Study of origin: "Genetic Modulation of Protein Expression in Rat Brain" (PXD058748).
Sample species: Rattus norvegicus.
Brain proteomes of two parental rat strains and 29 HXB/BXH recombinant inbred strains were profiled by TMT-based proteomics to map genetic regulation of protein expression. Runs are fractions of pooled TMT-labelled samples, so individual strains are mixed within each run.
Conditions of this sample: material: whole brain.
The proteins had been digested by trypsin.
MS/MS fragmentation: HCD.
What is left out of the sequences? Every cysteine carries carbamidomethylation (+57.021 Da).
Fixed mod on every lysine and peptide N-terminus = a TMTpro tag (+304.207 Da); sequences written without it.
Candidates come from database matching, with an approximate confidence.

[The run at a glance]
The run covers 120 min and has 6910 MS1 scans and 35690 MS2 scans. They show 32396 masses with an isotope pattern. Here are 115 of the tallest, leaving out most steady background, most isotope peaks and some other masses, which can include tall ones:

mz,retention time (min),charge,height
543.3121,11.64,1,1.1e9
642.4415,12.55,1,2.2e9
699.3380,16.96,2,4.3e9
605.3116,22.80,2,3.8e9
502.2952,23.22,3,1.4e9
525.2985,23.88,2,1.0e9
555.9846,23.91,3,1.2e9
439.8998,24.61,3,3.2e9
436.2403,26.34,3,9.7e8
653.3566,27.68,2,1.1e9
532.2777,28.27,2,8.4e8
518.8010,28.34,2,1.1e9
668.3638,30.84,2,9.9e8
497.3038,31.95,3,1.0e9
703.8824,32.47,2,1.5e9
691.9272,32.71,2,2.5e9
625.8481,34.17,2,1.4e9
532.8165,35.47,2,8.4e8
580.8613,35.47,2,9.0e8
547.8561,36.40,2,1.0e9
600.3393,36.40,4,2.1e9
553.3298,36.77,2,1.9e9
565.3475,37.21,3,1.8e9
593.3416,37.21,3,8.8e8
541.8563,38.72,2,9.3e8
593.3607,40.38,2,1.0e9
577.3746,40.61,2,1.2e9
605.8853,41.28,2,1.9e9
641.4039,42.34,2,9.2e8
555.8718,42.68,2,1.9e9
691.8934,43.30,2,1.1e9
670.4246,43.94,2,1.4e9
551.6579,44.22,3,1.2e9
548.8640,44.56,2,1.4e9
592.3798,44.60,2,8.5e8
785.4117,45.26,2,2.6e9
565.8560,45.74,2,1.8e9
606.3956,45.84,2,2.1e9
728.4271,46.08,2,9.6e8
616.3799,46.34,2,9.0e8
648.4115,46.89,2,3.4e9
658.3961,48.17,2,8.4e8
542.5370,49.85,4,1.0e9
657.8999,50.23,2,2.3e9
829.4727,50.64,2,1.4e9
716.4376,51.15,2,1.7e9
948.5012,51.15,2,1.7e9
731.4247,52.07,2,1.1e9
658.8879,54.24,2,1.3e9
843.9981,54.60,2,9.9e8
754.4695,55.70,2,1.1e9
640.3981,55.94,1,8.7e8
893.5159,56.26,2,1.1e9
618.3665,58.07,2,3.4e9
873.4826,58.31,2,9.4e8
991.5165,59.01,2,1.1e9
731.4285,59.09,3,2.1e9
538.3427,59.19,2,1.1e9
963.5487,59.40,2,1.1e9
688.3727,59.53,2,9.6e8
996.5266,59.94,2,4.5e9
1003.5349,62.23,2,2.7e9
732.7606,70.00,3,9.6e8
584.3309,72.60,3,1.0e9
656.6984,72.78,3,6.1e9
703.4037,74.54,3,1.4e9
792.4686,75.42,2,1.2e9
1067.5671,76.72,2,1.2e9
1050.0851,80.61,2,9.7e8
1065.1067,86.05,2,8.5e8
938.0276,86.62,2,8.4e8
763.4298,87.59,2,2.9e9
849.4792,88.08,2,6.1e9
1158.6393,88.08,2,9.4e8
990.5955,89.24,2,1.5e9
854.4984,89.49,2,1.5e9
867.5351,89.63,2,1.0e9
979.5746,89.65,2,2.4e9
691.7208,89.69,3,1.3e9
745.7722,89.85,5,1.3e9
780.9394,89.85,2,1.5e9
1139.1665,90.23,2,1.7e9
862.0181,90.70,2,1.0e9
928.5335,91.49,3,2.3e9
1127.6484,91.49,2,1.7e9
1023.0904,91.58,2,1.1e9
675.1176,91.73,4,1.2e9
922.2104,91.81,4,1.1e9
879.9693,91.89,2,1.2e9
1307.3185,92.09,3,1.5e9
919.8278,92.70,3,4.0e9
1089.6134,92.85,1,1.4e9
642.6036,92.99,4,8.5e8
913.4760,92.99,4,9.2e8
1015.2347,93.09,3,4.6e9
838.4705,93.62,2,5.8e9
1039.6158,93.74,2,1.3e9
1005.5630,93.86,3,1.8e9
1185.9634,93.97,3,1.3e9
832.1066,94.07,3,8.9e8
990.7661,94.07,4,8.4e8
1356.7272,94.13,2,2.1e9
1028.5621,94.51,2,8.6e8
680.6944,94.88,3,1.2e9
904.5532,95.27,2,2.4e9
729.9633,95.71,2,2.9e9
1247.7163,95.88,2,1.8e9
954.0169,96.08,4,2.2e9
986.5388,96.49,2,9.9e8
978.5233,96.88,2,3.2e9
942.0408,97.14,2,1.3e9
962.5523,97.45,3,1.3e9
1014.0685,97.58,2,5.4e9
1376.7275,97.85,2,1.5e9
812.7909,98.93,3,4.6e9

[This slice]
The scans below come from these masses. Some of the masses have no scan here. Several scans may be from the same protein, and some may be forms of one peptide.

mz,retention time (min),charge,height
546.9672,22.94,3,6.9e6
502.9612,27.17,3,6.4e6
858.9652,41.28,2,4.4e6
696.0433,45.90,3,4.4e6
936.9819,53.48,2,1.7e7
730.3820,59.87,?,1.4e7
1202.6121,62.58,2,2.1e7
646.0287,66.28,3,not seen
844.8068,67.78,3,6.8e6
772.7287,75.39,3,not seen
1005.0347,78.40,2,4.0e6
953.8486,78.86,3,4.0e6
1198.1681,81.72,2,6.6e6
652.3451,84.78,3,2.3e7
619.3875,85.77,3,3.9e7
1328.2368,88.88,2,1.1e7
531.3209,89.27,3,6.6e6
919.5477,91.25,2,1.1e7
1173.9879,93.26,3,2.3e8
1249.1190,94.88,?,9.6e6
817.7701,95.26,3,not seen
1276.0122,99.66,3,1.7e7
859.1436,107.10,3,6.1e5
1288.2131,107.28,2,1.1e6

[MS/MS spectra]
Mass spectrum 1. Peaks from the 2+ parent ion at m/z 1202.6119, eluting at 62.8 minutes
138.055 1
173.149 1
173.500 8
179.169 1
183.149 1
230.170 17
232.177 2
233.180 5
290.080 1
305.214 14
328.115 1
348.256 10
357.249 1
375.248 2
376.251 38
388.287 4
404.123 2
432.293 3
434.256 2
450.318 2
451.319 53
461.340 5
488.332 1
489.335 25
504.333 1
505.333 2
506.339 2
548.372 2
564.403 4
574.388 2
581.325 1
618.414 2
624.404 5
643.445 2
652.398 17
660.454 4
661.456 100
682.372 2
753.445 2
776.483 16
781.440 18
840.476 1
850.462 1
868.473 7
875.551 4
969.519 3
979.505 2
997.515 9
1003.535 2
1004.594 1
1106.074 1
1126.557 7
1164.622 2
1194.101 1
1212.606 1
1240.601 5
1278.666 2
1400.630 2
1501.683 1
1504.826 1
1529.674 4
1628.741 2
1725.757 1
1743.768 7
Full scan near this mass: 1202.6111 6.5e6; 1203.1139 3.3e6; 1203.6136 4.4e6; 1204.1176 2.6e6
Putative peptide: ALYESEENCEVDPIK
Chance of being right: 99%
Peak assignments: {"290.080": "CE internal", "305.214": "cleaved tag", "348.256": "a1+", "376.251": "b1+", "404.123": "ENC internal", "451.319": "y1+", "461.340": "a2+", "489.335": "b2+", "564.403": "y2+", "624.404": "a3+", "643.445": "y3-H2O+", "652.398": "b3+", "661.456": "y3+", "753.445": "a4+", "776.483": "y4+", "781.440": "b4+", "840.476": "a5+", "850.462": "b5-H2O+", "868.473": "b5+", "875.551": "y5+", "969.519": "a6+", "979.505": "b6-H2O+", "997.515": "b6+", "1004.594": "y6+", "1126.557": "b7+", "1164.622": "y7+", "1194.101": "parent-NH3++", "1212.606": "a8+", "1240.601": "b8+", "1278.666": "y8+", "1400.630": "b9+", "1501.683": "a10+", "1529.674": "b10+", "1628.741": "b11+", "1725.757": "b12-H2O+", "1743.768": "b12+"}

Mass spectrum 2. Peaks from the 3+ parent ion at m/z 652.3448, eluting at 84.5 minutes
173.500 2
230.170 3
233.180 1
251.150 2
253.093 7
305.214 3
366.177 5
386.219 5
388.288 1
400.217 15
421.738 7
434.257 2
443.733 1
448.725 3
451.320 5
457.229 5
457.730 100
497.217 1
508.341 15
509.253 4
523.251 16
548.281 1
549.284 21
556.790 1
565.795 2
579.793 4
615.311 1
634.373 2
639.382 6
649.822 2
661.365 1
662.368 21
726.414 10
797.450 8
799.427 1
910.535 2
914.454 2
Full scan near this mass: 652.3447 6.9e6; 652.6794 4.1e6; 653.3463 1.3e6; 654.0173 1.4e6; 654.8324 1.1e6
Putative peptide: EDLHDMLASMGK
Chance of being right: 99%
Peak assignments: {"251.150": "LH internal", "253.093": "HD internal", "305.214": "cleaved tag", "366.177": "DLH internal", "400.217": "b4++", "434.257": "b1+", "448.725": "b5-H2O++", "451.320": "y1+", "457.730": "b5++", "497.217": "LHDM internal", "508.341": "y2+", "523.251": "b6++", "549.284": "b2+", "579.793": "b7++", "615.311": "b8++", "634.373": "a3+", "639.382": "y3+", "649.822": "b9-H2O++", "662.368": "b3+", "726.414": "y4+", "797.450": "y5+", "799.427": "b4+", "910.535": "y6+", "914.454": "b5+"}

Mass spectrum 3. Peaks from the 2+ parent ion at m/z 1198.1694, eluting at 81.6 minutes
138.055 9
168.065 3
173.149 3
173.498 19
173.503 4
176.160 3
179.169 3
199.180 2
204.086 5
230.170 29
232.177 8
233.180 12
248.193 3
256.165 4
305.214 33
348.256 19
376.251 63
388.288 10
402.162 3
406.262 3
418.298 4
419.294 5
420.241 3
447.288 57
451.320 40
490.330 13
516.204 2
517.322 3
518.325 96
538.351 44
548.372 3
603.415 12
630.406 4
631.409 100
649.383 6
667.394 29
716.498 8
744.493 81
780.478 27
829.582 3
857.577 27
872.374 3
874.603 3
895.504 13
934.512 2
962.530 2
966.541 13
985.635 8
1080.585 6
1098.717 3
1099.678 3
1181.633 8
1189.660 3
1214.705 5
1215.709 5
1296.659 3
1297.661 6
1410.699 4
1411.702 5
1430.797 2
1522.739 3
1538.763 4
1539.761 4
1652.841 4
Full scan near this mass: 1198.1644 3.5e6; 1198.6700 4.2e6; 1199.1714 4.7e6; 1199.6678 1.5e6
Putative peptide: AAALLLQNDTNADIESK
Chance of being right: 99%
Peak assignments: {"256.165": "AAL internal", "305.214": "cleaved tag", "348.256": "a1+", "376.251": "b1+", "402.162": "DTNA internal", "419.294": "a2+", "447.288": "b2+", "451.320": "y1+", "490.330": "a3+", "518.325": "b3+", "538.351": "y2+", "603.415": "a4+", "631.409": "b4+", "649.383": "y3-H2O+", "667.394": "y3+", "716.498": "a5+", "744.493": "b5+", "780.478": "y4+", "829.582": "a6+", "857.577": "b6+", "895.504": "y5+", "966.541": "y6+", "985.635": "b7+", "1080.585": "y7+", "1099.678": "b8+", "1181.633": "y8+", "1189.660": "parent-NH3++", "1214.705": "b9+", "1215.709": "b9+ iso1", "1296.659": "y9+", "1410.699": "y10+", "1411.702": "y10+ iso1", "1538.763": "y11+", "1539.761": "y11+ iso1"}

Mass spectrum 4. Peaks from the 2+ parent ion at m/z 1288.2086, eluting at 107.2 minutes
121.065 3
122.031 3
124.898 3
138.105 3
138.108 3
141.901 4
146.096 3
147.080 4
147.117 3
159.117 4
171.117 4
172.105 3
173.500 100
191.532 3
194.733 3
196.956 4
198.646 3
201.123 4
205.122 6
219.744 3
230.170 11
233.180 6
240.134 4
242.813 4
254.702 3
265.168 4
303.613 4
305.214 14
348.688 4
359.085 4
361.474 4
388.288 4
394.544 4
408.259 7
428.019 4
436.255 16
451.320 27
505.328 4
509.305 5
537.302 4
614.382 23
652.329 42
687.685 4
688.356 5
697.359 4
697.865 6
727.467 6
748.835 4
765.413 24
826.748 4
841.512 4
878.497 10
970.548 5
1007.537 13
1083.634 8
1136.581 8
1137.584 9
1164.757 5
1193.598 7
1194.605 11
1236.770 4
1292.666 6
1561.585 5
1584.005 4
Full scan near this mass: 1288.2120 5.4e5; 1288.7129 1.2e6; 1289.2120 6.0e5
Putative peptide: MTDLLEEGVTVIENIYK
Chance of being right: 99%
Peak assignments: {"201.123": "VT internal", "305.214": "cleaved tag", "408.259": "a1+", "436.255": "b1+", "451.320": "y1+", "509.305": "a2+", "537.302": "b2+", "614.382": "y2+", "652.329": "b3+", "727.467": "y3+", "765.413": "b4+", "841.512": "y4+", "878.497": "b5+", "970.548": "y5+", "1007.537": "b6+", "1083.634": "y6+", "1136.581": "b7+", "1137.584": "b7+ iso1", "1193.598": "b8+", "1292.666": "b9+"}

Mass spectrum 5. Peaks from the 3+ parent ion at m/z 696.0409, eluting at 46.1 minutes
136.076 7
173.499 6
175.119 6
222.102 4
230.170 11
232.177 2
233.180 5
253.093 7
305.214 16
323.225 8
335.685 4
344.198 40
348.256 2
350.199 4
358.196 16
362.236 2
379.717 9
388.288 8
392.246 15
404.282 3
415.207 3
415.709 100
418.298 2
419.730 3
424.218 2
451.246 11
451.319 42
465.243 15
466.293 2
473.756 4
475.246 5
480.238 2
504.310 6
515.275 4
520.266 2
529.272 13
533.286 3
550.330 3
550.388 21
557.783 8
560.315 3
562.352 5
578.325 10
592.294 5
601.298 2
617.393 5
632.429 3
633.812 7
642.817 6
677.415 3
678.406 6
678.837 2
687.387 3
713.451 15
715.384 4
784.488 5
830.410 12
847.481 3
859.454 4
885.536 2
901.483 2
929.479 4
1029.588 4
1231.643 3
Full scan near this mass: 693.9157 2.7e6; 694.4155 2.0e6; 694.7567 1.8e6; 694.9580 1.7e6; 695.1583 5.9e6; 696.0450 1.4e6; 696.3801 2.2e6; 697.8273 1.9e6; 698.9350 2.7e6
Putative peptide: SWHDVQGSTAYVK
Chance of being right: 90%
Peak assignments: {"136.076": "Y immonium", "253.093": "HD internal", "305.214": "cleaved tag", "358.196": "b3++", "392.246": "b1+", "415.709": "b4++", "451.319": "y1+", "465.243": "b5++", "520.266": "b6-H2O++", "529.272": "b6++", "550.330": "a2+", "550.388": "y2+", "557.783": "b7++", "560.315": "b2-H2O+", "578.325": "b2+", "592.294": "b8-H2O++", "601.298": "b8++", "642.817": "b9-H2O++", "687.387": "a3+", "713.451": "y3+", "715.384": "b3+", "784.488": "y4+", "830.410": "b4+", "885.536": "y5+", "901.483": "a5+", "929.479": "b5+", "1029.588": "y7+"}

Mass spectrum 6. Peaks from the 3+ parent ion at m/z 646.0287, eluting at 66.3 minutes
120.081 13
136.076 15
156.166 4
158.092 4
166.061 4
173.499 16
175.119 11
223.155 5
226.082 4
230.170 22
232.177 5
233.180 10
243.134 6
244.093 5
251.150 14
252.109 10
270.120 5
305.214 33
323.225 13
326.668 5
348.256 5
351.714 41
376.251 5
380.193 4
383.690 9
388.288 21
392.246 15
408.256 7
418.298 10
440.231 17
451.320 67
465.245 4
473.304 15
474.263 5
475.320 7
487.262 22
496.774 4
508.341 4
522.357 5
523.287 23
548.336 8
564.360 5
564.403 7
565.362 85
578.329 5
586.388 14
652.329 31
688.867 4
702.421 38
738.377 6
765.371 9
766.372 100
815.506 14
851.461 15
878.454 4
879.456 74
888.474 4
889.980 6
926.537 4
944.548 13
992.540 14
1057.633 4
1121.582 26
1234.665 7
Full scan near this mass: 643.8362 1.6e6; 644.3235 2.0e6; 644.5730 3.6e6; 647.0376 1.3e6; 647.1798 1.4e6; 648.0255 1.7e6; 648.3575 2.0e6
Putative peptide: SMENLIELHNK
Chance of being right: 99%
Peak assignments: {"223.155": "LH-CO internal", "226.082": "EN-H2O internal", "243.134": "IE internal", "244.093": "EN internal", "251.150": "LH internal", "252.109": "HN internal", "305.214": "cleaved tag", "351.714": "y3++", "380.193": "ELH internal", "392.246": "b1+", "408.256": "y4++", "451.320": "y1+", "523.287": "b2+", "548.336": "y2-NH3+", "565.362": "y2+", "652.329": "b3+", "702.421": "y3+", "738.377": "a4+", "766.372": "b4+", "815.506": "y4+", "851.461": "a5+", "879.456": "b5+", "926.537": "y5-H2O+", "944.548": "y5+", "992.540": "b6+", "1057.633": "y6+", "1121.582": "b7+", "1234.665": "b8+"}

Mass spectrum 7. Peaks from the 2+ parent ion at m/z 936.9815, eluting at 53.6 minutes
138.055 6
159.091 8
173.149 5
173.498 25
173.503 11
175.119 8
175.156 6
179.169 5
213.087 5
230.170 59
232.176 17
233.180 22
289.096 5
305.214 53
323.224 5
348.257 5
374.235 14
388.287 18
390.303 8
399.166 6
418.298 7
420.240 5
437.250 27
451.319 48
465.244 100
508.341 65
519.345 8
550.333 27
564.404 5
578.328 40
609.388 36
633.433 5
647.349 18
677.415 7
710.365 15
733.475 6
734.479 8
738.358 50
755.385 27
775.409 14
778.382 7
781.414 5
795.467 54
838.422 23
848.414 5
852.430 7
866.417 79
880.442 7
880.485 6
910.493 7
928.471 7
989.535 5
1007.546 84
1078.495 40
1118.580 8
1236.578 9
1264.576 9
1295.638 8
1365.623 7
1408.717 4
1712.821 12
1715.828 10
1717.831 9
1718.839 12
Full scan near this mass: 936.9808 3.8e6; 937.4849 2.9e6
Putative peptide: CICQPDWTGK
Chance of being right: 99%
Peak assignments: {"159.091": "W immonium", "213.087": "PD internal", "289.096": "CQ internal", "305.214": "cleaved tag", "399.166": "PDW internal", "437.250": "a1+", "451.319": "y1+", "465.244": "b1+", "508.341": "y2+", "550.333": "a2+", "578.328": "b2+", "609.388": "y3+", "710.365": "a3+", "738.358": "b3+", "795.467": "y4+", "838.422": "a4+", "848.414": "b4-H2O+", "866.417": "b4+", "910.493": "y5+", "928.471": "parent-NH3++", "989.535": "y6-H2O+", "1007.546": "y6+", "1078.495": "b6+", "1118.580": "y7-NH3+", "1236.578": "a7+", "1264.576": "b7+", "1295.638": "y8+", "1365.623": "b8+", "1408.717": "y9+"}

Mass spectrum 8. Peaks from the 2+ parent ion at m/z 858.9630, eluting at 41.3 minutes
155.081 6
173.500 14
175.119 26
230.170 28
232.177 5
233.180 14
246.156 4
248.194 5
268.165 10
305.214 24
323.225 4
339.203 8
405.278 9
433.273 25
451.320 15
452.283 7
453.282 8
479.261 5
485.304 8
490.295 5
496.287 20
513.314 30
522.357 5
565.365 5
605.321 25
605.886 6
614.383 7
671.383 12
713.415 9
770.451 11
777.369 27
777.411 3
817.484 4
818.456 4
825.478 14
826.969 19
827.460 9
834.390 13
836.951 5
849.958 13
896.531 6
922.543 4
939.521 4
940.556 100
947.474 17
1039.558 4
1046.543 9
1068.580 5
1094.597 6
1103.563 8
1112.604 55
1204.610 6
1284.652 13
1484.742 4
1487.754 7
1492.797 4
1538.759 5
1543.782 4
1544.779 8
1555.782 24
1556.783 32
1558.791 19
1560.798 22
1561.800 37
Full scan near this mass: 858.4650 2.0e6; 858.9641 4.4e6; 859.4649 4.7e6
Putative peptide: QGDGDGLVGTPGLAR
Chance of being right: 99%
Peak assignments: {"155.081": "PG internal", "175.119": "y1+", "246.156": "y2+", "268.165": "PGL internal", "305.214": "cleaved tag", "339.203": "PGLA internal", "405.278": "a1+", "433.273": "b1+", "490.295": "b2+", "496.287": "y5-NH3+", "513.314": "y5+", "605.321": "b3+", "671.383": "y7+", "770.451": "y8+", "777.369": "b5+", "834.390": "b6+", "849.958": "parent-H2O++", "922.543": "y10-H2O+", "940.556": "y10+", "947.474": "b7+", "1046.543": "b8+", "1094.597": "y12-H2O+", "1103.563": "b9+", "1112.604": "y12+", "1204.610": "b10+", "1284.652": "y14+"}

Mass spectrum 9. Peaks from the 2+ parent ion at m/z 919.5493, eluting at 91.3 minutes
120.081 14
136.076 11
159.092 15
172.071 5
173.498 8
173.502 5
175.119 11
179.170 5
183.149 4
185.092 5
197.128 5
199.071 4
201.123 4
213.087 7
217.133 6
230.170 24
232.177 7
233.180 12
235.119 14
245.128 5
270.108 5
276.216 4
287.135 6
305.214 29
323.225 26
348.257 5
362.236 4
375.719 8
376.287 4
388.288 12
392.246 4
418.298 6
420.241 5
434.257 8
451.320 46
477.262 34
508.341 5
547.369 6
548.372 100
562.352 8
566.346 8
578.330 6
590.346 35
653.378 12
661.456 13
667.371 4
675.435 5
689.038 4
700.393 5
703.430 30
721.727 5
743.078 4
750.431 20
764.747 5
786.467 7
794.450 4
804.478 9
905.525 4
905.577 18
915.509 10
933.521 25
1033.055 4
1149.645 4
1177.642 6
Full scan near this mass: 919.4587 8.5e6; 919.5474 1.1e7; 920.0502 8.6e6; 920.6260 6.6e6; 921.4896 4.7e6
Putative peptide: GDLITEPFLPK
Chance of being right: 99%
Peak assignments: {"120.081": "F immonium", "217.133": "PF-CO internal", "245.128": "PF internal", "305.214": "cleaved tag", "362.236": "b1+", "451.320": "y1+", "477.262": "b2+", "548.372": "y2+", "562.352": "a3+", "590.346": "b3+", "661.456": "y3+", "675.435": "a4+", "703.430": "b4+", "786.467": "b5-H2O+", "804.478": "b5+", "905.525": "a6+", "905.577": "y5+", "915.509": "b6-H2O+", "933.521": "b6+", "1149.645": "a8+", "1177.642": "b8+"}

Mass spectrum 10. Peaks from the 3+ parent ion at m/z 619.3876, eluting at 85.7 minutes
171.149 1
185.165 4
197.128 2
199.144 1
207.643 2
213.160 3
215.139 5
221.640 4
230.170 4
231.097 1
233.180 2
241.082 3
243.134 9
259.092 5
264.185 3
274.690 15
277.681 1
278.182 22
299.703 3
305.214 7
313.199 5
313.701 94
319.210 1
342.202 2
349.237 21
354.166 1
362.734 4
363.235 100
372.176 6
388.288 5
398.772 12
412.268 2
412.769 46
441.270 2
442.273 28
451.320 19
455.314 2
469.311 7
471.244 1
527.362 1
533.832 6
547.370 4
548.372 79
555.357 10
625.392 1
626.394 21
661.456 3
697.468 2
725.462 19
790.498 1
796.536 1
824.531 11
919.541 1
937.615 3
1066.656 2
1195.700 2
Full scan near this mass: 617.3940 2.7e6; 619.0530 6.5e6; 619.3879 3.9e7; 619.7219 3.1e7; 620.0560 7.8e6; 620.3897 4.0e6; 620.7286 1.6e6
Putative peptide: HIAVVLEEIPK
Chance of being right: 99%
Peak assignments: {"171.149": "VV-CO internal", "185.165": "VL-CO internal", "199.144": "VV internal", "213.160": "VL internal", "215.139": "LE-CO internal", "221.640": "b1++", "231.097": "EE-CO internal", "241.082": "EE-H2O internal", "243.134": "LE internal", "259.092": "EE internal", "274.690": "y2++", "278.182": "b2++", "305.214": "cleaved tag", "313.701": "b3++", "342.202": "VLE internal", "354.166": "LEE-H2O internal", "363.235": "b4++", "372.176": "LEE internal", "412.769": "b5++", "441.270": "VVLE internal", "442.273": "b1+", "451.320": "y1+", "469.311": "b6++", "471.244": "VLEE internal", "527.362": "a2+", "533.832": "b7++", "548.372": "y2+", "555.357": "b2+", "626.394": "b3+", "661.456": "y3+", "697.468": "a4+", "725.462": "b4+", "790.498": "y4+", "796.536": "a5+", "824.531": "b5+", "919.541": "y5+", "937.615": "b6+", "1066.656": "b7+", "1195.700": "b8+"}

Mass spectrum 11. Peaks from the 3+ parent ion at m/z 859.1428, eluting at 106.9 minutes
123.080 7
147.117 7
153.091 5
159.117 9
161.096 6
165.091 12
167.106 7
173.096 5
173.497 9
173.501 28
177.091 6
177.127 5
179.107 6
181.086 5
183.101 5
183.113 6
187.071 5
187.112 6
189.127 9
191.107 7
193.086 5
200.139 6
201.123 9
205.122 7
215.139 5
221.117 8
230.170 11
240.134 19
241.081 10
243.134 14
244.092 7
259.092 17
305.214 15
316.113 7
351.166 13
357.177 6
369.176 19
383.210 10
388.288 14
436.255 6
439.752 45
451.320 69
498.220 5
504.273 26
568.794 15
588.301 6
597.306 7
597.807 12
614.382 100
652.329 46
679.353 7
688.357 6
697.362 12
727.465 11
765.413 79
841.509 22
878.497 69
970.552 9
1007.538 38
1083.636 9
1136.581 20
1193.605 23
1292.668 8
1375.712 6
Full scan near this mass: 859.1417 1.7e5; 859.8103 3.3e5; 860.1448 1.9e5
The same neutral mass as scan 4, in a different charge state and at about the same time. Recurring here: scan 4's b8+, b9+, y1+, y2+, y3+, y4+, y5+ and y6+.
Putative peptide: MTDLLEEGVTVIENIYK
Chance of being right: 99%
Peak assignments: {"183.113": "VT-H2O internal", "187.071": "EG internal", "201.123": "VT internal", "215.139": "LE-CO internal", "241.081": "EE-H2O internal", "243.134": "LE internal", "244.092": "EN internal", "259.092": "EE internal", "305.214": "cleaved tag", "316.113": "EEG internal", "357.177": "IEN internal", "436.255": "b1+", "451.320": "y1+", "614.382": "y2+", "652.329": "b3+", "727.465": "y3+", "765.413": "b4+", "841.509": "y4+", "878.497": "b5+", "970.552": "y5+", "1007.538": "b6+", "1083.636": "y6+", "1136.581": "b7+", "1193.605": "b8+", "1292.668": "b9+", "1375.712": "b10-H2O+"}

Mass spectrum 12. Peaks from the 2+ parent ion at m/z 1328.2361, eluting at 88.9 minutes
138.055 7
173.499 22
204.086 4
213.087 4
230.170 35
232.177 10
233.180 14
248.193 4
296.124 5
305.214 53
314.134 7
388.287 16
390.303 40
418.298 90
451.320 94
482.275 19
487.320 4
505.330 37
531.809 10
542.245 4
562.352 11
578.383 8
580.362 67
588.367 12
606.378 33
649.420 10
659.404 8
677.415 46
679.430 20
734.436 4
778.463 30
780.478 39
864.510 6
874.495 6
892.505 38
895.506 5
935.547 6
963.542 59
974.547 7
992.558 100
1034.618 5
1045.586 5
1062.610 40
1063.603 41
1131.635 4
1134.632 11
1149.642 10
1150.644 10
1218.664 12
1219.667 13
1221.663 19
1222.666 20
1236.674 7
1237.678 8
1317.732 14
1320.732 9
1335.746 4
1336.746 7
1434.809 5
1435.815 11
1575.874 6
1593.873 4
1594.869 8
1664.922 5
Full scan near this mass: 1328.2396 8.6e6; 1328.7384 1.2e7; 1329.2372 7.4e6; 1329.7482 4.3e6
Putative peptide: ISTATNAVSSVVSAAPDTVEK
Chance of being right: 99%
Peak assignments: {"213.087": "PD internal", "296.124": "PDT-H2O internal", "305.214": "cleaved tag", "314.134": "PDT internal", "390.303": "a1+", "418.298": "b1+", "451.320": "y1+", "487.320": "b2-H2O+", "505.330": "b2+", "542.245": "PDTVE internal", "562.352": "y2-H2O+", "578.383": "a3+", "580.362": "y2+", "588.367": "b3-H2O+", "606.378": "b3+", "649.420": "a4+", "659.404": "b4-H2O+", "677.415": "b4+", "679.430": "y3+", "778.463": "b5+", "780.478": "y4+", "864.510": "a6+", "874.495": "b6-H2O+", "892.505": "b6+", "895.506": "y5+", "935.547": "a7+", "963.542": "b7+", "974.547": "y6-H2O+", "992.558": "y6+", "1034.618": "a8+", "1045.586": "b8-NH3+", "1062.610": "b8+", "1063.603": "y7+", "1131.635": "b9-H2O+", "1134.632": "y8+", "1149.642": "b9+", "1150.644": "b9+ iso1", "1218.664": "b10-H2O+", "1219.667": "b10-H2O+ iso1", "1221.663": "y9+", "1222.666": "y9+ iso1", "1236.674": "b10+", "1237.678": "b10+ iso1", "1317.732": "b11-H2O+", "1320.732": "y10+", "1335.746": "b11+", "1434.809": "b12+", "1593.873": "y13+", "1594.869": "y13+ iso1"}

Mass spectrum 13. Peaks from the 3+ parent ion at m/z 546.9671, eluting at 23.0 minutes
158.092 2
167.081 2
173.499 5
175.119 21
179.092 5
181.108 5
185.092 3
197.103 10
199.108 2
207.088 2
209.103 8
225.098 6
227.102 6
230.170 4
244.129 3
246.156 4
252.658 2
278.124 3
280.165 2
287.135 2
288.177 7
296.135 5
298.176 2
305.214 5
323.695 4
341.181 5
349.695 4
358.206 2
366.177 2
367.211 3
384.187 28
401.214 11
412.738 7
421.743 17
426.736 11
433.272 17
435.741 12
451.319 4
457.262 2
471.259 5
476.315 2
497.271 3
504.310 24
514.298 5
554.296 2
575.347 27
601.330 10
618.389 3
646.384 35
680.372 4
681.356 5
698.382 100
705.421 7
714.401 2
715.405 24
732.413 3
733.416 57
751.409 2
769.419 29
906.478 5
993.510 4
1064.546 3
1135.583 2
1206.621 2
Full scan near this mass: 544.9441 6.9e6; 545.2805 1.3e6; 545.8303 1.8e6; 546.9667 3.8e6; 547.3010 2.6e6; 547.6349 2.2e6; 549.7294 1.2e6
Putative peptide: QAAASHAPSLPER
Chance of being right: 99%
Peak assignments: {"158.092": "y1-NH3+", "167.081": "PS-H2O internal", "175.119": "y1+", "181.108": "HA-CO internal", "185.092": "PS internal", "197.103": "SH-CO internal", "199.108": "PE-CO internal", "207.088": "SH-H2O internal", "209.103": "HA internal", "225.098": "SH internal", "227.102": "PE internal", "278.124": "ASH-H2O internal", "280.165": "PSL-H2O internal", "287.135": "y2-NH3+", "296.135": "ASH internal", "298.176": "PSL internal", "305.214": "cleaved tag", "341.181": "y6-NH3++", "349.695": "y6++", "384.187": "y3-NH3+", "401.214": "y3+", "426.736": "b6-H2O++", "433.272": "b1+", "435.741": "b6++", "471.259": "b7++", "476.315": "a2+", "497.271": "y4-NH3+", "504.310": "b2+", "514.298": "y4+", "554.296": "b9-H2O++", "575.347": "b3+", "601.330": "y5+", "618.389": "a4+", "646.384": "b4+", "680.372": "y6-H2O+", "681.356": "y6-NH3+", "698.382": "y6+", "705.421": "a5+", "715.405": "b5-H2O+", "733.416": "b5+", "751.409": "y7-H2O+", "769.419": "y7+", "906.478": "y8+", "993.510": "y9+", "1064.546": "y10+", "1135.583": "y11+", "1206.621": "y12+"}

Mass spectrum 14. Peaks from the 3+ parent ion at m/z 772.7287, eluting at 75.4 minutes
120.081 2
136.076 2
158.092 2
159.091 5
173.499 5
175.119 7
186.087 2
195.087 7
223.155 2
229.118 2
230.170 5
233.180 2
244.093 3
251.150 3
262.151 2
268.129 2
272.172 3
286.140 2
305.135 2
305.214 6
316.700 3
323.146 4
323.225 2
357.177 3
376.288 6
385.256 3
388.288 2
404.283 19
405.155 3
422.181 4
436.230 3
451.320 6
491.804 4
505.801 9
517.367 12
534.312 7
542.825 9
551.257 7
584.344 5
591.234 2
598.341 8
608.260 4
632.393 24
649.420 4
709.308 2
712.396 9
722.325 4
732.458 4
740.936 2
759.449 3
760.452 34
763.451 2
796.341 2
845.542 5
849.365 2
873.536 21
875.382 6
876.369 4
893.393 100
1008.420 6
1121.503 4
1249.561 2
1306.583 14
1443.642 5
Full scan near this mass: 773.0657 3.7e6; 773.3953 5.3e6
Putative peptide: VIDQLHGQLDPSTWCSR
Chance of being right: 99%
Peak assignments: {"158.092": "y1-NH3+", "159.091": "W immonium", "175.119": "y1+", "186.087": "GQ internal", "195.087": "HG internal", "223.155": "LH-CO internal", "229.118": "ID internal", "244.093": "DQ internal", "251.150": "LH internal", "262.151": "y2+", "268.129": "PST-H2O internal", "286.140": "PST internal", "305.214": "cleaved tag", "323.146": "HGQ internal", "357.177": "IDQ internal", "376.288": "a1+", "404.283": "b1+", "405.155": "y3-NH3+", "422.181": "y3+", "436.230": "QLHG internal", "505.801": "b6++", "517.367": "b2+", "534.312": "b7++", "591.234": "y4-NH3+", "598.341": "b8++", "608.260": "y4+", "632.393": "b3+", "709.308": "y5+", "712.396": "b10++", "722.325": "y12++", "732.458": "a4+", "760.452": "b4+", "796.341": "y6+", "845.542": "a5+", "873.536": "b5+", "875.382": "y7-H2O+", "876.369": "y7-NH3+", "893.393": "y7+", "1008.420": "y8+", "1121.503": "y9+", "1249.561": "y10+", "1306.583": "y11+", "1443.642": "y12+"}

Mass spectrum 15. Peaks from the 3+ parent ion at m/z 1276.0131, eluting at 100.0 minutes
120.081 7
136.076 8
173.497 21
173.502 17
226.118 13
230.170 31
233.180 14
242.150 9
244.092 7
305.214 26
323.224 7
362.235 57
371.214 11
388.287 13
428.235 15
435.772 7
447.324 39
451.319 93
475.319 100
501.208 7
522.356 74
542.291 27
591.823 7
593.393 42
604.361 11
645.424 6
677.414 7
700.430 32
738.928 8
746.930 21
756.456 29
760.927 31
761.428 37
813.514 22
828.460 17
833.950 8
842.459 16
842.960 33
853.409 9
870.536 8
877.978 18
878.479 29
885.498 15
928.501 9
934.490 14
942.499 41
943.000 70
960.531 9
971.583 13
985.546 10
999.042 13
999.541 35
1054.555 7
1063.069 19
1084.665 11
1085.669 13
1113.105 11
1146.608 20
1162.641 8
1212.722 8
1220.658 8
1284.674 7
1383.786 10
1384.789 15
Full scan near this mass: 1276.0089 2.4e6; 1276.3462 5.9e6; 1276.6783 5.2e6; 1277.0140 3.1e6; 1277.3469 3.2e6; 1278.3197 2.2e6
Putative peptide: GLPQLGTLGAGNHYAEIQVVDEIFNEYAAK
Chance of being right: 99%
Peak assignments: {"120.081": "F immonium", "136.076": "Y immonium", "226.118": "PQ internal", "242.150": "QL internal", "244.092": "NE internal", "305.214": "cleaved tag", "362.235": "b1+", "447.324": "a2+", "451.319": "y1+", "475.319": "b2+", "501.208": "HYAE internal", "522.356": "y2+", "593.393": "y3+", "700.430": "b4+", "756.456": "y4+", "760.927": "b13++", "761.428": "b13++ iso1", "813.514": "b5+", "833.950": "b14-NH3++", "842.459": "b14++", "870.536": "b6+", "877.978": "b15++", "878.479": "b15++ iso1", "885.498": "y5+", "942.499": "b16++", "943.000": "b16++ iso1", "971.583": "b7+", "999.042": "b17++", "999.541": "y6+", "1054.555": "b18-NH3++", "1063.069": "b18++", "1084.665": "b8+", "1085.669": "b8+ iso1", "1146.608": "y7+", "1212.722": "b10+", "1383.786": "b12+", "1384.789": "b12+ iso1"}

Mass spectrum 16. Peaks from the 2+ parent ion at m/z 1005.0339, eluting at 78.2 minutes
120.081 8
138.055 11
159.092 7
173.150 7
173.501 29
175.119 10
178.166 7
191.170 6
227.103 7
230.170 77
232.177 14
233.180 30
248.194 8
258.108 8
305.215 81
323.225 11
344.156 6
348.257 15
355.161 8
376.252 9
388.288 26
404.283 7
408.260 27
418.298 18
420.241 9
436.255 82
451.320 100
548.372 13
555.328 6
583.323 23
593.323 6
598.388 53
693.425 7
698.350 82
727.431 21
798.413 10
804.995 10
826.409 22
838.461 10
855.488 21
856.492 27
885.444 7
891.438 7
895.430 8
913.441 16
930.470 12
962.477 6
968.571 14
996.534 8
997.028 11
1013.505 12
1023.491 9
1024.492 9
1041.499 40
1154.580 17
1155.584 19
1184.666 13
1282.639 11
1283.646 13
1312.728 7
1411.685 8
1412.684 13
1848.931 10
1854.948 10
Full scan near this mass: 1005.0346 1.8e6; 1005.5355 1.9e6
Putative peptide: MFDQSQIQEFK
Chance of being right: 99%
Peak assignments: {"120.081": "F immonium", "258.108": "QE internal", "305.215": "cleaved tag", "344.156": "QSQ internal", "408.260": "a1+", "436.255": "b1+", "451.320": "y1+", "555.328": "a2+", "583.323": "b2+", "598.388": "y2+", "698.350": "b3+", "727.431": "y3+", "798.413": "a4+", "826.409": "b4+", "838.461": "y4-NH3+", "855.488": "y4+", "885.444": "a5+", "895.430": "b5-H2O+", "913.441": "b5+", "968.571": "y5+", "1013.505": "a6+", "1023.491": "b6-H2O+", "1024.492": "b6-H2O+ iso1", "1041.499": "b6+", "1154.580": "b7+", "1155.584": "b7+ iso1", "1282.639": "b8+", "1283.646": "b8+ iso1", "1411.685": "b9+", "1412.684": "b9+ iso1"}

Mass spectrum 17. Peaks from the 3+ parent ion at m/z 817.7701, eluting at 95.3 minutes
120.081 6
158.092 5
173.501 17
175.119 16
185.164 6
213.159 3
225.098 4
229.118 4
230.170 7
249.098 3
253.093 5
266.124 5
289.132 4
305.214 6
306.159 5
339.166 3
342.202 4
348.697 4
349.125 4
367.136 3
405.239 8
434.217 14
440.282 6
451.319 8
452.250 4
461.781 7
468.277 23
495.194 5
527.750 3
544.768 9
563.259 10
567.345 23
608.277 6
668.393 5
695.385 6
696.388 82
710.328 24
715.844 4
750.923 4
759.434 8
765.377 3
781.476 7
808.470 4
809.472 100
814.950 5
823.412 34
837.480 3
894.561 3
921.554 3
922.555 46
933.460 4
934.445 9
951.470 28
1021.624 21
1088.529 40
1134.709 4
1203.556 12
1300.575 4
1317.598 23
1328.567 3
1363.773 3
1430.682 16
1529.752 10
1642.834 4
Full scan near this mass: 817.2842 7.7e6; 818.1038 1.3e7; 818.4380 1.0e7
Putative peptide: YVELIVINDHQLFEQMR
Chance of being right: 99%
Peak assignments: {"120.081": "F immonium", "158.092": "y1-NH3+", "175.119": "y1+", "185.164": "IV-CO internal", "213.159": "IV internal", "225.098": "DH-CO internal", "229.118": "VE internal", "253.093": "DH internal", "266.124": "HQ internal", "289.132": "y2-NH3+", "305.214": "cleaved tag", "306.159": "y2+", "342.202": "VEL internal", "367.136": "NDH internal", "434.217": "y3+", "440.282": "a1+", "468.277": "b1+", "495.194": "NDHQ internal", "544.768": "y8++", "563.259": "y4+", "567.345": "b2+", "668.393": "a3+", "696.388": "b3+", "710.328": "y5+", "715.844": "y11++", "750.923": "b10++", "765.377": "y12++", "781.476": "a4+", "809.472": "b4+", "814.950": "b11++", "823.412": "y6+", "894.561": "a5+", "922.555": "b5+", "933.460": "y7-H2O+", "934.445": "y7-NH3+", "951.470": "y7+", "1021.624": "b6+", "1088.529": "y8+", "1134.709": "b7+", "1203.556": "y9+", "1300.575": "y10-NH3+", "1317.598": "y10+", "1363.773": "b9+", "1430.682": "y11+", "1529.752": "y12+", "1642.834": "y13+"}

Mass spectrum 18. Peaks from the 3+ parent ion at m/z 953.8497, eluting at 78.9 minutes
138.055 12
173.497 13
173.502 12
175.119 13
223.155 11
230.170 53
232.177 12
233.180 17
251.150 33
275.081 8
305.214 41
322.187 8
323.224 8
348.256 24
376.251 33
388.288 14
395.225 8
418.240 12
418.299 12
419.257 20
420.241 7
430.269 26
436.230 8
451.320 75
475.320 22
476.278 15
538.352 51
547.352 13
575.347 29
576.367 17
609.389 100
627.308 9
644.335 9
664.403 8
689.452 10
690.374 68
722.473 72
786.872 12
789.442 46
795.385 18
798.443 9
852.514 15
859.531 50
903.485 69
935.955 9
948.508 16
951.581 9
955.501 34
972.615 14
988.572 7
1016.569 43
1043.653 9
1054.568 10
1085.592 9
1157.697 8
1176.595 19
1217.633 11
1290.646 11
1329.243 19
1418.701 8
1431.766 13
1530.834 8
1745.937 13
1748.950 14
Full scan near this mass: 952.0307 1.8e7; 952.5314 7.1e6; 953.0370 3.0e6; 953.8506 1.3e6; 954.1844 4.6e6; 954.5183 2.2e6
Putative peptide: NGVDVNICNQNGLNALHLASK
Chance of being right: 99%
Peak assignments: {"223.155": "LH-CO internal", "251.150": "LH internal", "275.081": "CN internal", "305.214": "cleaved tag", "322.187": "ALH internal", "419.257": "b1+", "430.269": "y5++", "436.230": "NALH internal", "451.320": "y1+", "476.278": "b2+", "538.352": "y2+", "547.352": "a3+", "575.347": "b3+", "609.389": "y3+", "664.403": "y10++", "690.374": "b4+", "722.473": "y4+", "789.442": "b5+", "859.531": "y5+", "903.485": "b6+", "972.615": "y6+", "988.572": "a7+", "1016.569": "b7+", "1043.653": "y7+", "1085.592": "y17++", "1157.697": "y8+", "1176.595": "b8+", "1290.646": "b9+", "1418.701": "b10+"}

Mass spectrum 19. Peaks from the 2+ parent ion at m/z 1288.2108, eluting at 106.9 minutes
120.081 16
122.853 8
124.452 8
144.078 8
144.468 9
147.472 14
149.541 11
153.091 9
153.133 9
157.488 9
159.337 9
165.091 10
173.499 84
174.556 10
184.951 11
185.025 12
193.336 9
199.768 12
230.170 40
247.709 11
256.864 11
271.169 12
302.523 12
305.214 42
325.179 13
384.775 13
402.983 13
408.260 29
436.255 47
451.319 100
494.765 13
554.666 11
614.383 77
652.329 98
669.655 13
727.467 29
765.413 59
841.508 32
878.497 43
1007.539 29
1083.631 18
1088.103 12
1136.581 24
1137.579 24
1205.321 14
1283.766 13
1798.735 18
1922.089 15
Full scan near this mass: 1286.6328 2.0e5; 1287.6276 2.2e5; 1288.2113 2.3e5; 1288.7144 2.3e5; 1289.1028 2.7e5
Same neutral mass as scan 11, at another charge and at about the same time. The peaks in common include scan 11's b5+, b6+, b7+, y1+, y2+, y3+, y4+ and y6+.
Putative peptide: MTDLLEEGVTVIENIYK
Chance of being right: 99%
Peak assignments: {"305.214": "cleaved tag", "408.260": "a1+", "436.255": "b1+", "451.319": "y1+", "614.383": "y2+", "652.329": "b3+", "727.467": "y3+", "765.413": "b4+", "841.508": "y4+", "878.497": "b5+", "1007.539": "b6+", "1083.631": "y6+", "1136.581": "b7+", "1137.579": "b7+ iso1"}

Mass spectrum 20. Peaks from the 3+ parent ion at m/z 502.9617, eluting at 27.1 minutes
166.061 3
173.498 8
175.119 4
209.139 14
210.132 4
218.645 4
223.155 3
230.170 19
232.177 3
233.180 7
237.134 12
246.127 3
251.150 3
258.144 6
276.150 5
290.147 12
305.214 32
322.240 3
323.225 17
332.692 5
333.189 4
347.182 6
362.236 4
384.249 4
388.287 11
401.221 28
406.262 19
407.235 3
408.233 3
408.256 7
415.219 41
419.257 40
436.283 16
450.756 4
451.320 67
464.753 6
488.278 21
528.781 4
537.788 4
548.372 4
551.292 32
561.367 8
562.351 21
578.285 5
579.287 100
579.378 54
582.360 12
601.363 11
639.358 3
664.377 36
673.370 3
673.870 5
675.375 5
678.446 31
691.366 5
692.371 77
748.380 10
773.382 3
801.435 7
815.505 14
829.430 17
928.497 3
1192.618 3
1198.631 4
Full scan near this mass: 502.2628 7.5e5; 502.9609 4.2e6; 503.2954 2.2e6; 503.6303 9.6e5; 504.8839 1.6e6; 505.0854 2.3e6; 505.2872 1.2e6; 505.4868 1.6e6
Putative peptide: NCIHVQK
Chance of being right: 99%
Peak assignments: {"209.139": "HV-CO internal", "223.155": "IH-CO internal", "237.134": "HV internal", "251.150": "IH internal", "305.214": "cleaved tag", "408.256": "y4++", "415.219": "b4++", "419.257": "b1+", "451.320": "y1+", "464.753": "b5++", "528.781": "b6++", "551.292": "a2+", "561.367": "y2-H2O+", "562.351": "y2-NH3+", "579.287": "b2+", "579.378": "y2+", "664.377": "a3+", "678.446": "y3+", "692.371": "b3+", "801.435": "a4+", "815.505": "y4+", "829.430": "b4+", "928.497": "b5+"}

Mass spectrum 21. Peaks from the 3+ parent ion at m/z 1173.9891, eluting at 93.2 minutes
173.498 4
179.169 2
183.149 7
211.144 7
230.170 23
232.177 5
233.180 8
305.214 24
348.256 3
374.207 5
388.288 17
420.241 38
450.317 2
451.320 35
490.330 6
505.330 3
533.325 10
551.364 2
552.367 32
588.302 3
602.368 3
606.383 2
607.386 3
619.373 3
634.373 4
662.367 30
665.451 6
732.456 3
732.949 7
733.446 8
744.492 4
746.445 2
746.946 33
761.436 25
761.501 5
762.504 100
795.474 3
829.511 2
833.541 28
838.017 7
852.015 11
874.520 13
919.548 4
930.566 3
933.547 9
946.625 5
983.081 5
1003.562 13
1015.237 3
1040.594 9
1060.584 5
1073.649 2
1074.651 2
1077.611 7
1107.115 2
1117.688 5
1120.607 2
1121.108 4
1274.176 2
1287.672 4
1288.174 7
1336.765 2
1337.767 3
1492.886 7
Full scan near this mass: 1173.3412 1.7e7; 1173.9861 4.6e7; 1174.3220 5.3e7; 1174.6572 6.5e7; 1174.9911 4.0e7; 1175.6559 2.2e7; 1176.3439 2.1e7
Putative peptide: DIEVLEGKPIYVDCYGNLAPLTK
Chance of being right: 99%
Peak assignments: {"183.149": "PI-CO internal", "211.144": "PI internal", "305.214": "cleaved tag", "374.207": "PIY internal", "420.241": "b1+", "451.320": "y1+", "490.330": "GK internal", "505.330": "a2+", "533.325": "b2+", "552.367": "y2+", "588.302": "PIYVD internal", "619.373": "EGK internal", "634.373": "a3+", "662.367": "b3+", "665.451": "y3+", "732.456": "LEGK internal", "733.446": "a4+", "744.492": "y4-H2O+", "746.946": "b8++", "761.436": "b4+", "762.504": "y4+", "795.474": "b9++", "833.541": "y5+", "852.015": "b10++", "874.520": "b5+", "933.547": "b11++", "946.625": "y6+", "983.081": "b12++", "1003.562": "b6+", "1040.594": "b13++", "1060.584": "b7+", "1117.688": "y8+", "1120.607": "b14++", "1121.108": "b14++ iso1", "1287.672": "b17++", "1288.174": "b17++ iso1", "1492.886": "b8+"}

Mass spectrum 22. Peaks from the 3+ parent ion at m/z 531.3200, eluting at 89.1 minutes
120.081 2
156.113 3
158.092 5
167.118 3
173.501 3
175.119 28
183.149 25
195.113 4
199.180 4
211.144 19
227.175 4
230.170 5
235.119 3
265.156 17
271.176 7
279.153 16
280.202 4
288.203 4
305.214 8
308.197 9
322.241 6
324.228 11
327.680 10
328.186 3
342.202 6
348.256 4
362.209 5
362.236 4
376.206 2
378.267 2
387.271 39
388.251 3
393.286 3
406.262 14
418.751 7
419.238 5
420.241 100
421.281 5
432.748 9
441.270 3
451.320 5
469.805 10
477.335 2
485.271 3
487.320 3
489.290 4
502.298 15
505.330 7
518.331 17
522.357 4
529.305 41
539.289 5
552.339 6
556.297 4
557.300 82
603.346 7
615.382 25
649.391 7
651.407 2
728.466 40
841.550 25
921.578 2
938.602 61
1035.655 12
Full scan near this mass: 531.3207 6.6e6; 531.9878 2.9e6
Putative peptide: DHPPLLLDVLR
Chance of being right: 99%
Peak assignments: {"158.092": "y1-NH3+", "167.118": "PP-CO internal", "175.119": "y1+", "183.149": "PL-CO internal", "195.113": "PP internal", "199.180": "LL-CO internal", "211.144": "PL internal", "227.175": "LL internal", "235.119": "HP internal", "271.176": "y2-NH3+", "279.153": "b2++", "288.203": "y2+", "305.214": "cleaved tag", "308.197": "y5++", "324.228": "PLL internal", "327.680": "b3++", "328.186": "LDV internal", "342.202": "LLD internal", "376.206": "b4++", "387.271": "y3+", "420.241": "b1+", "421.281": "y7++", "432.748": "b5++", "441.270": "LLDV internal", "469.805": "y8++", "485.271": "y4-NH3+", "489.290": "b6++", "502.298": "y4+", "518.331": "y9++", "529.305": "a2+", "539.289": "b2-H2O+", "552.339": "PLLLD internal", "557.300": "b2+", "603.346": "b8++", "615.382": "y5+", "649.391": "PPLLLD internal", "651.407": "PLLLDV internal", "728.466": "y6+", "841.550": "y7+", "921.578": "y8-NH3+", "938.602": "y8+", "1035.655": "y9+"}

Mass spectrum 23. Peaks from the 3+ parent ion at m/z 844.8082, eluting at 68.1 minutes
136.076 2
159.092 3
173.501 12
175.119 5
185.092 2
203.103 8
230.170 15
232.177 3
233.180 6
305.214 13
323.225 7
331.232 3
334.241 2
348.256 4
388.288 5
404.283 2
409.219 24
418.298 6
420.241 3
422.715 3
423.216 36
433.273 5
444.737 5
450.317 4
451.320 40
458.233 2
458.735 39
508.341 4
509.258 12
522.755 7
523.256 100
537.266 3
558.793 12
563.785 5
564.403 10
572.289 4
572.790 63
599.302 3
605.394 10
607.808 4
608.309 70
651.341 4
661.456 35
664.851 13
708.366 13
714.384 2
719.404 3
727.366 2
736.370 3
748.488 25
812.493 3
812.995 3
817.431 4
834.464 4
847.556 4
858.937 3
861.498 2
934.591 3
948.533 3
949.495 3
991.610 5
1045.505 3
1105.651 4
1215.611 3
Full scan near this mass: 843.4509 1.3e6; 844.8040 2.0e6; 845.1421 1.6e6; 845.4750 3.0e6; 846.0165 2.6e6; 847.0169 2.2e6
Putative peptide: QMSGHAEVALVNGSVSPLK
Chance of being right: 99%
Peak assignments: {"185.092": "SP internal", "305.214": "cleaved tag", "331.232": "y3++", "423.216": "b5++", "433.273": "b1+", "451.320": "y1+", "458.735": "b6++", "523.256": "b7++", "563.785": "b8-H2O++", "564.403": "y2+", "572.790": "b8++", "599.302": "b9-H2O++", "608.309": "b9++", "651.341": "b3+", "661.456": "y3+", "664.851": "b10++", "708.366": "b4+", "714.384": "b11++", "748.488": "y4+", "847.556": "y5+", "934.591": "y6+", "991.610": "y7+", "1045.505": "b7+", "1105.651": "y8+", "1215.611": "b9+"}

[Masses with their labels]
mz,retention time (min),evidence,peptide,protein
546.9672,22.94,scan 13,QAAASHAPSLPER,Ank3
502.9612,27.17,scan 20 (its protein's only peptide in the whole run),NCIHVQK,Gnl3l (rests on one peptide)
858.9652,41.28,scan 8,QGDGDGLVGTPGLAR,Plekhm2
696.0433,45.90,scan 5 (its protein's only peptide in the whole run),SWHDVQGSTAYVK,Tpd52l2 (rests on one peptide)
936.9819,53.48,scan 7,CICQPDWTGK,Adam11
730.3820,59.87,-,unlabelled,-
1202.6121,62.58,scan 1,ALYESEENCEVDPIK,Syngap1
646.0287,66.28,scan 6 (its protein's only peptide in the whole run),SMENLIELHNK,Tulp3 (rests on one peptide)
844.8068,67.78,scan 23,QMSGHAEVALVNGSVSPLK,Ank3
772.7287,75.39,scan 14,VIDQLHGQLDPSTWCSR,Plekhm2
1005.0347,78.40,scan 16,MFDQSQIQEFK,Rlc-a (or a close relative)
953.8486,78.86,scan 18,NGVDVNICNQNGLNALHLASK,Ank3
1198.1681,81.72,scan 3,AAALLLQNDTNADIESK,Ank3
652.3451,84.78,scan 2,EDLHDMLASMGK,Rlc-a
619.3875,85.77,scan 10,HIAVVLEEIPK,Stxbp3
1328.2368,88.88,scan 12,ISTATNAVSSVVSAAPDTVEK,Ank3
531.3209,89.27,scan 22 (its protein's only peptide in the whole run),DHPPLLLDVLR,Pex11b (rests on one peptide)
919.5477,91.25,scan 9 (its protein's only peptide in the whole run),GDLITEPFLPK,Slc35a2 (rests on one peptide)
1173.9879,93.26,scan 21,DIEVLEGKPIYVDCYGNLAPLTK,Ank3
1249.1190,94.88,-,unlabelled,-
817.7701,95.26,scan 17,YVELIVINDHQLFEQMR,Adam11
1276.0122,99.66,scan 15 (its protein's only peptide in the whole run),GLPQLGTLGAGNHYAEIQVVDEIFNEYAAK,Rtcb (rests on one peptide)
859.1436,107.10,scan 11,MTDLLEEGVTVIENIYK,Stxbp3
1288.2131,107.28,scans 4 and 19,MTDLLEEGVTVIENIYK,Stxbp3

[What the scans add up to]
- Scans 2 and 16: 2 peptides of Myosin regulatory light chain RLC-A (Rlc-a, P13832). These scans cover residues 25-35 and 52-63 of its 172 residues. 1 of the peptides could also come from a close relative.
- Scans 3, 12, 13, 18, 21 and 23: 6 peptides of Ankyrin-3 (Ank3, O70511). These scans cover residues 63-83, 217-233, 1364-1386, 1705-1723, 1744-1764 and 2002-2014 of its 2622 residues.
- Scans 4, 10, 11 and 19: 2 peptides of Syntaxin binding protein 3 (Stxbp3, Q99PV2). These scans cover residues 51-67 and 296-306 of its 593 residues.
- Scans 7 and 17: 2 peptides of ADAM metallopeptidase domain 11 (Adam11, D4A6U1). These scans cover residues 205-221 and 663-672 of its 794 residues.
- Scans 8 and 14: 2 peptides of Pleckstrin homology domain-containing family M member 2 (Plekhm2, D4A932). These scans cover residues 347-361 and 415-431 of its 1031 residues.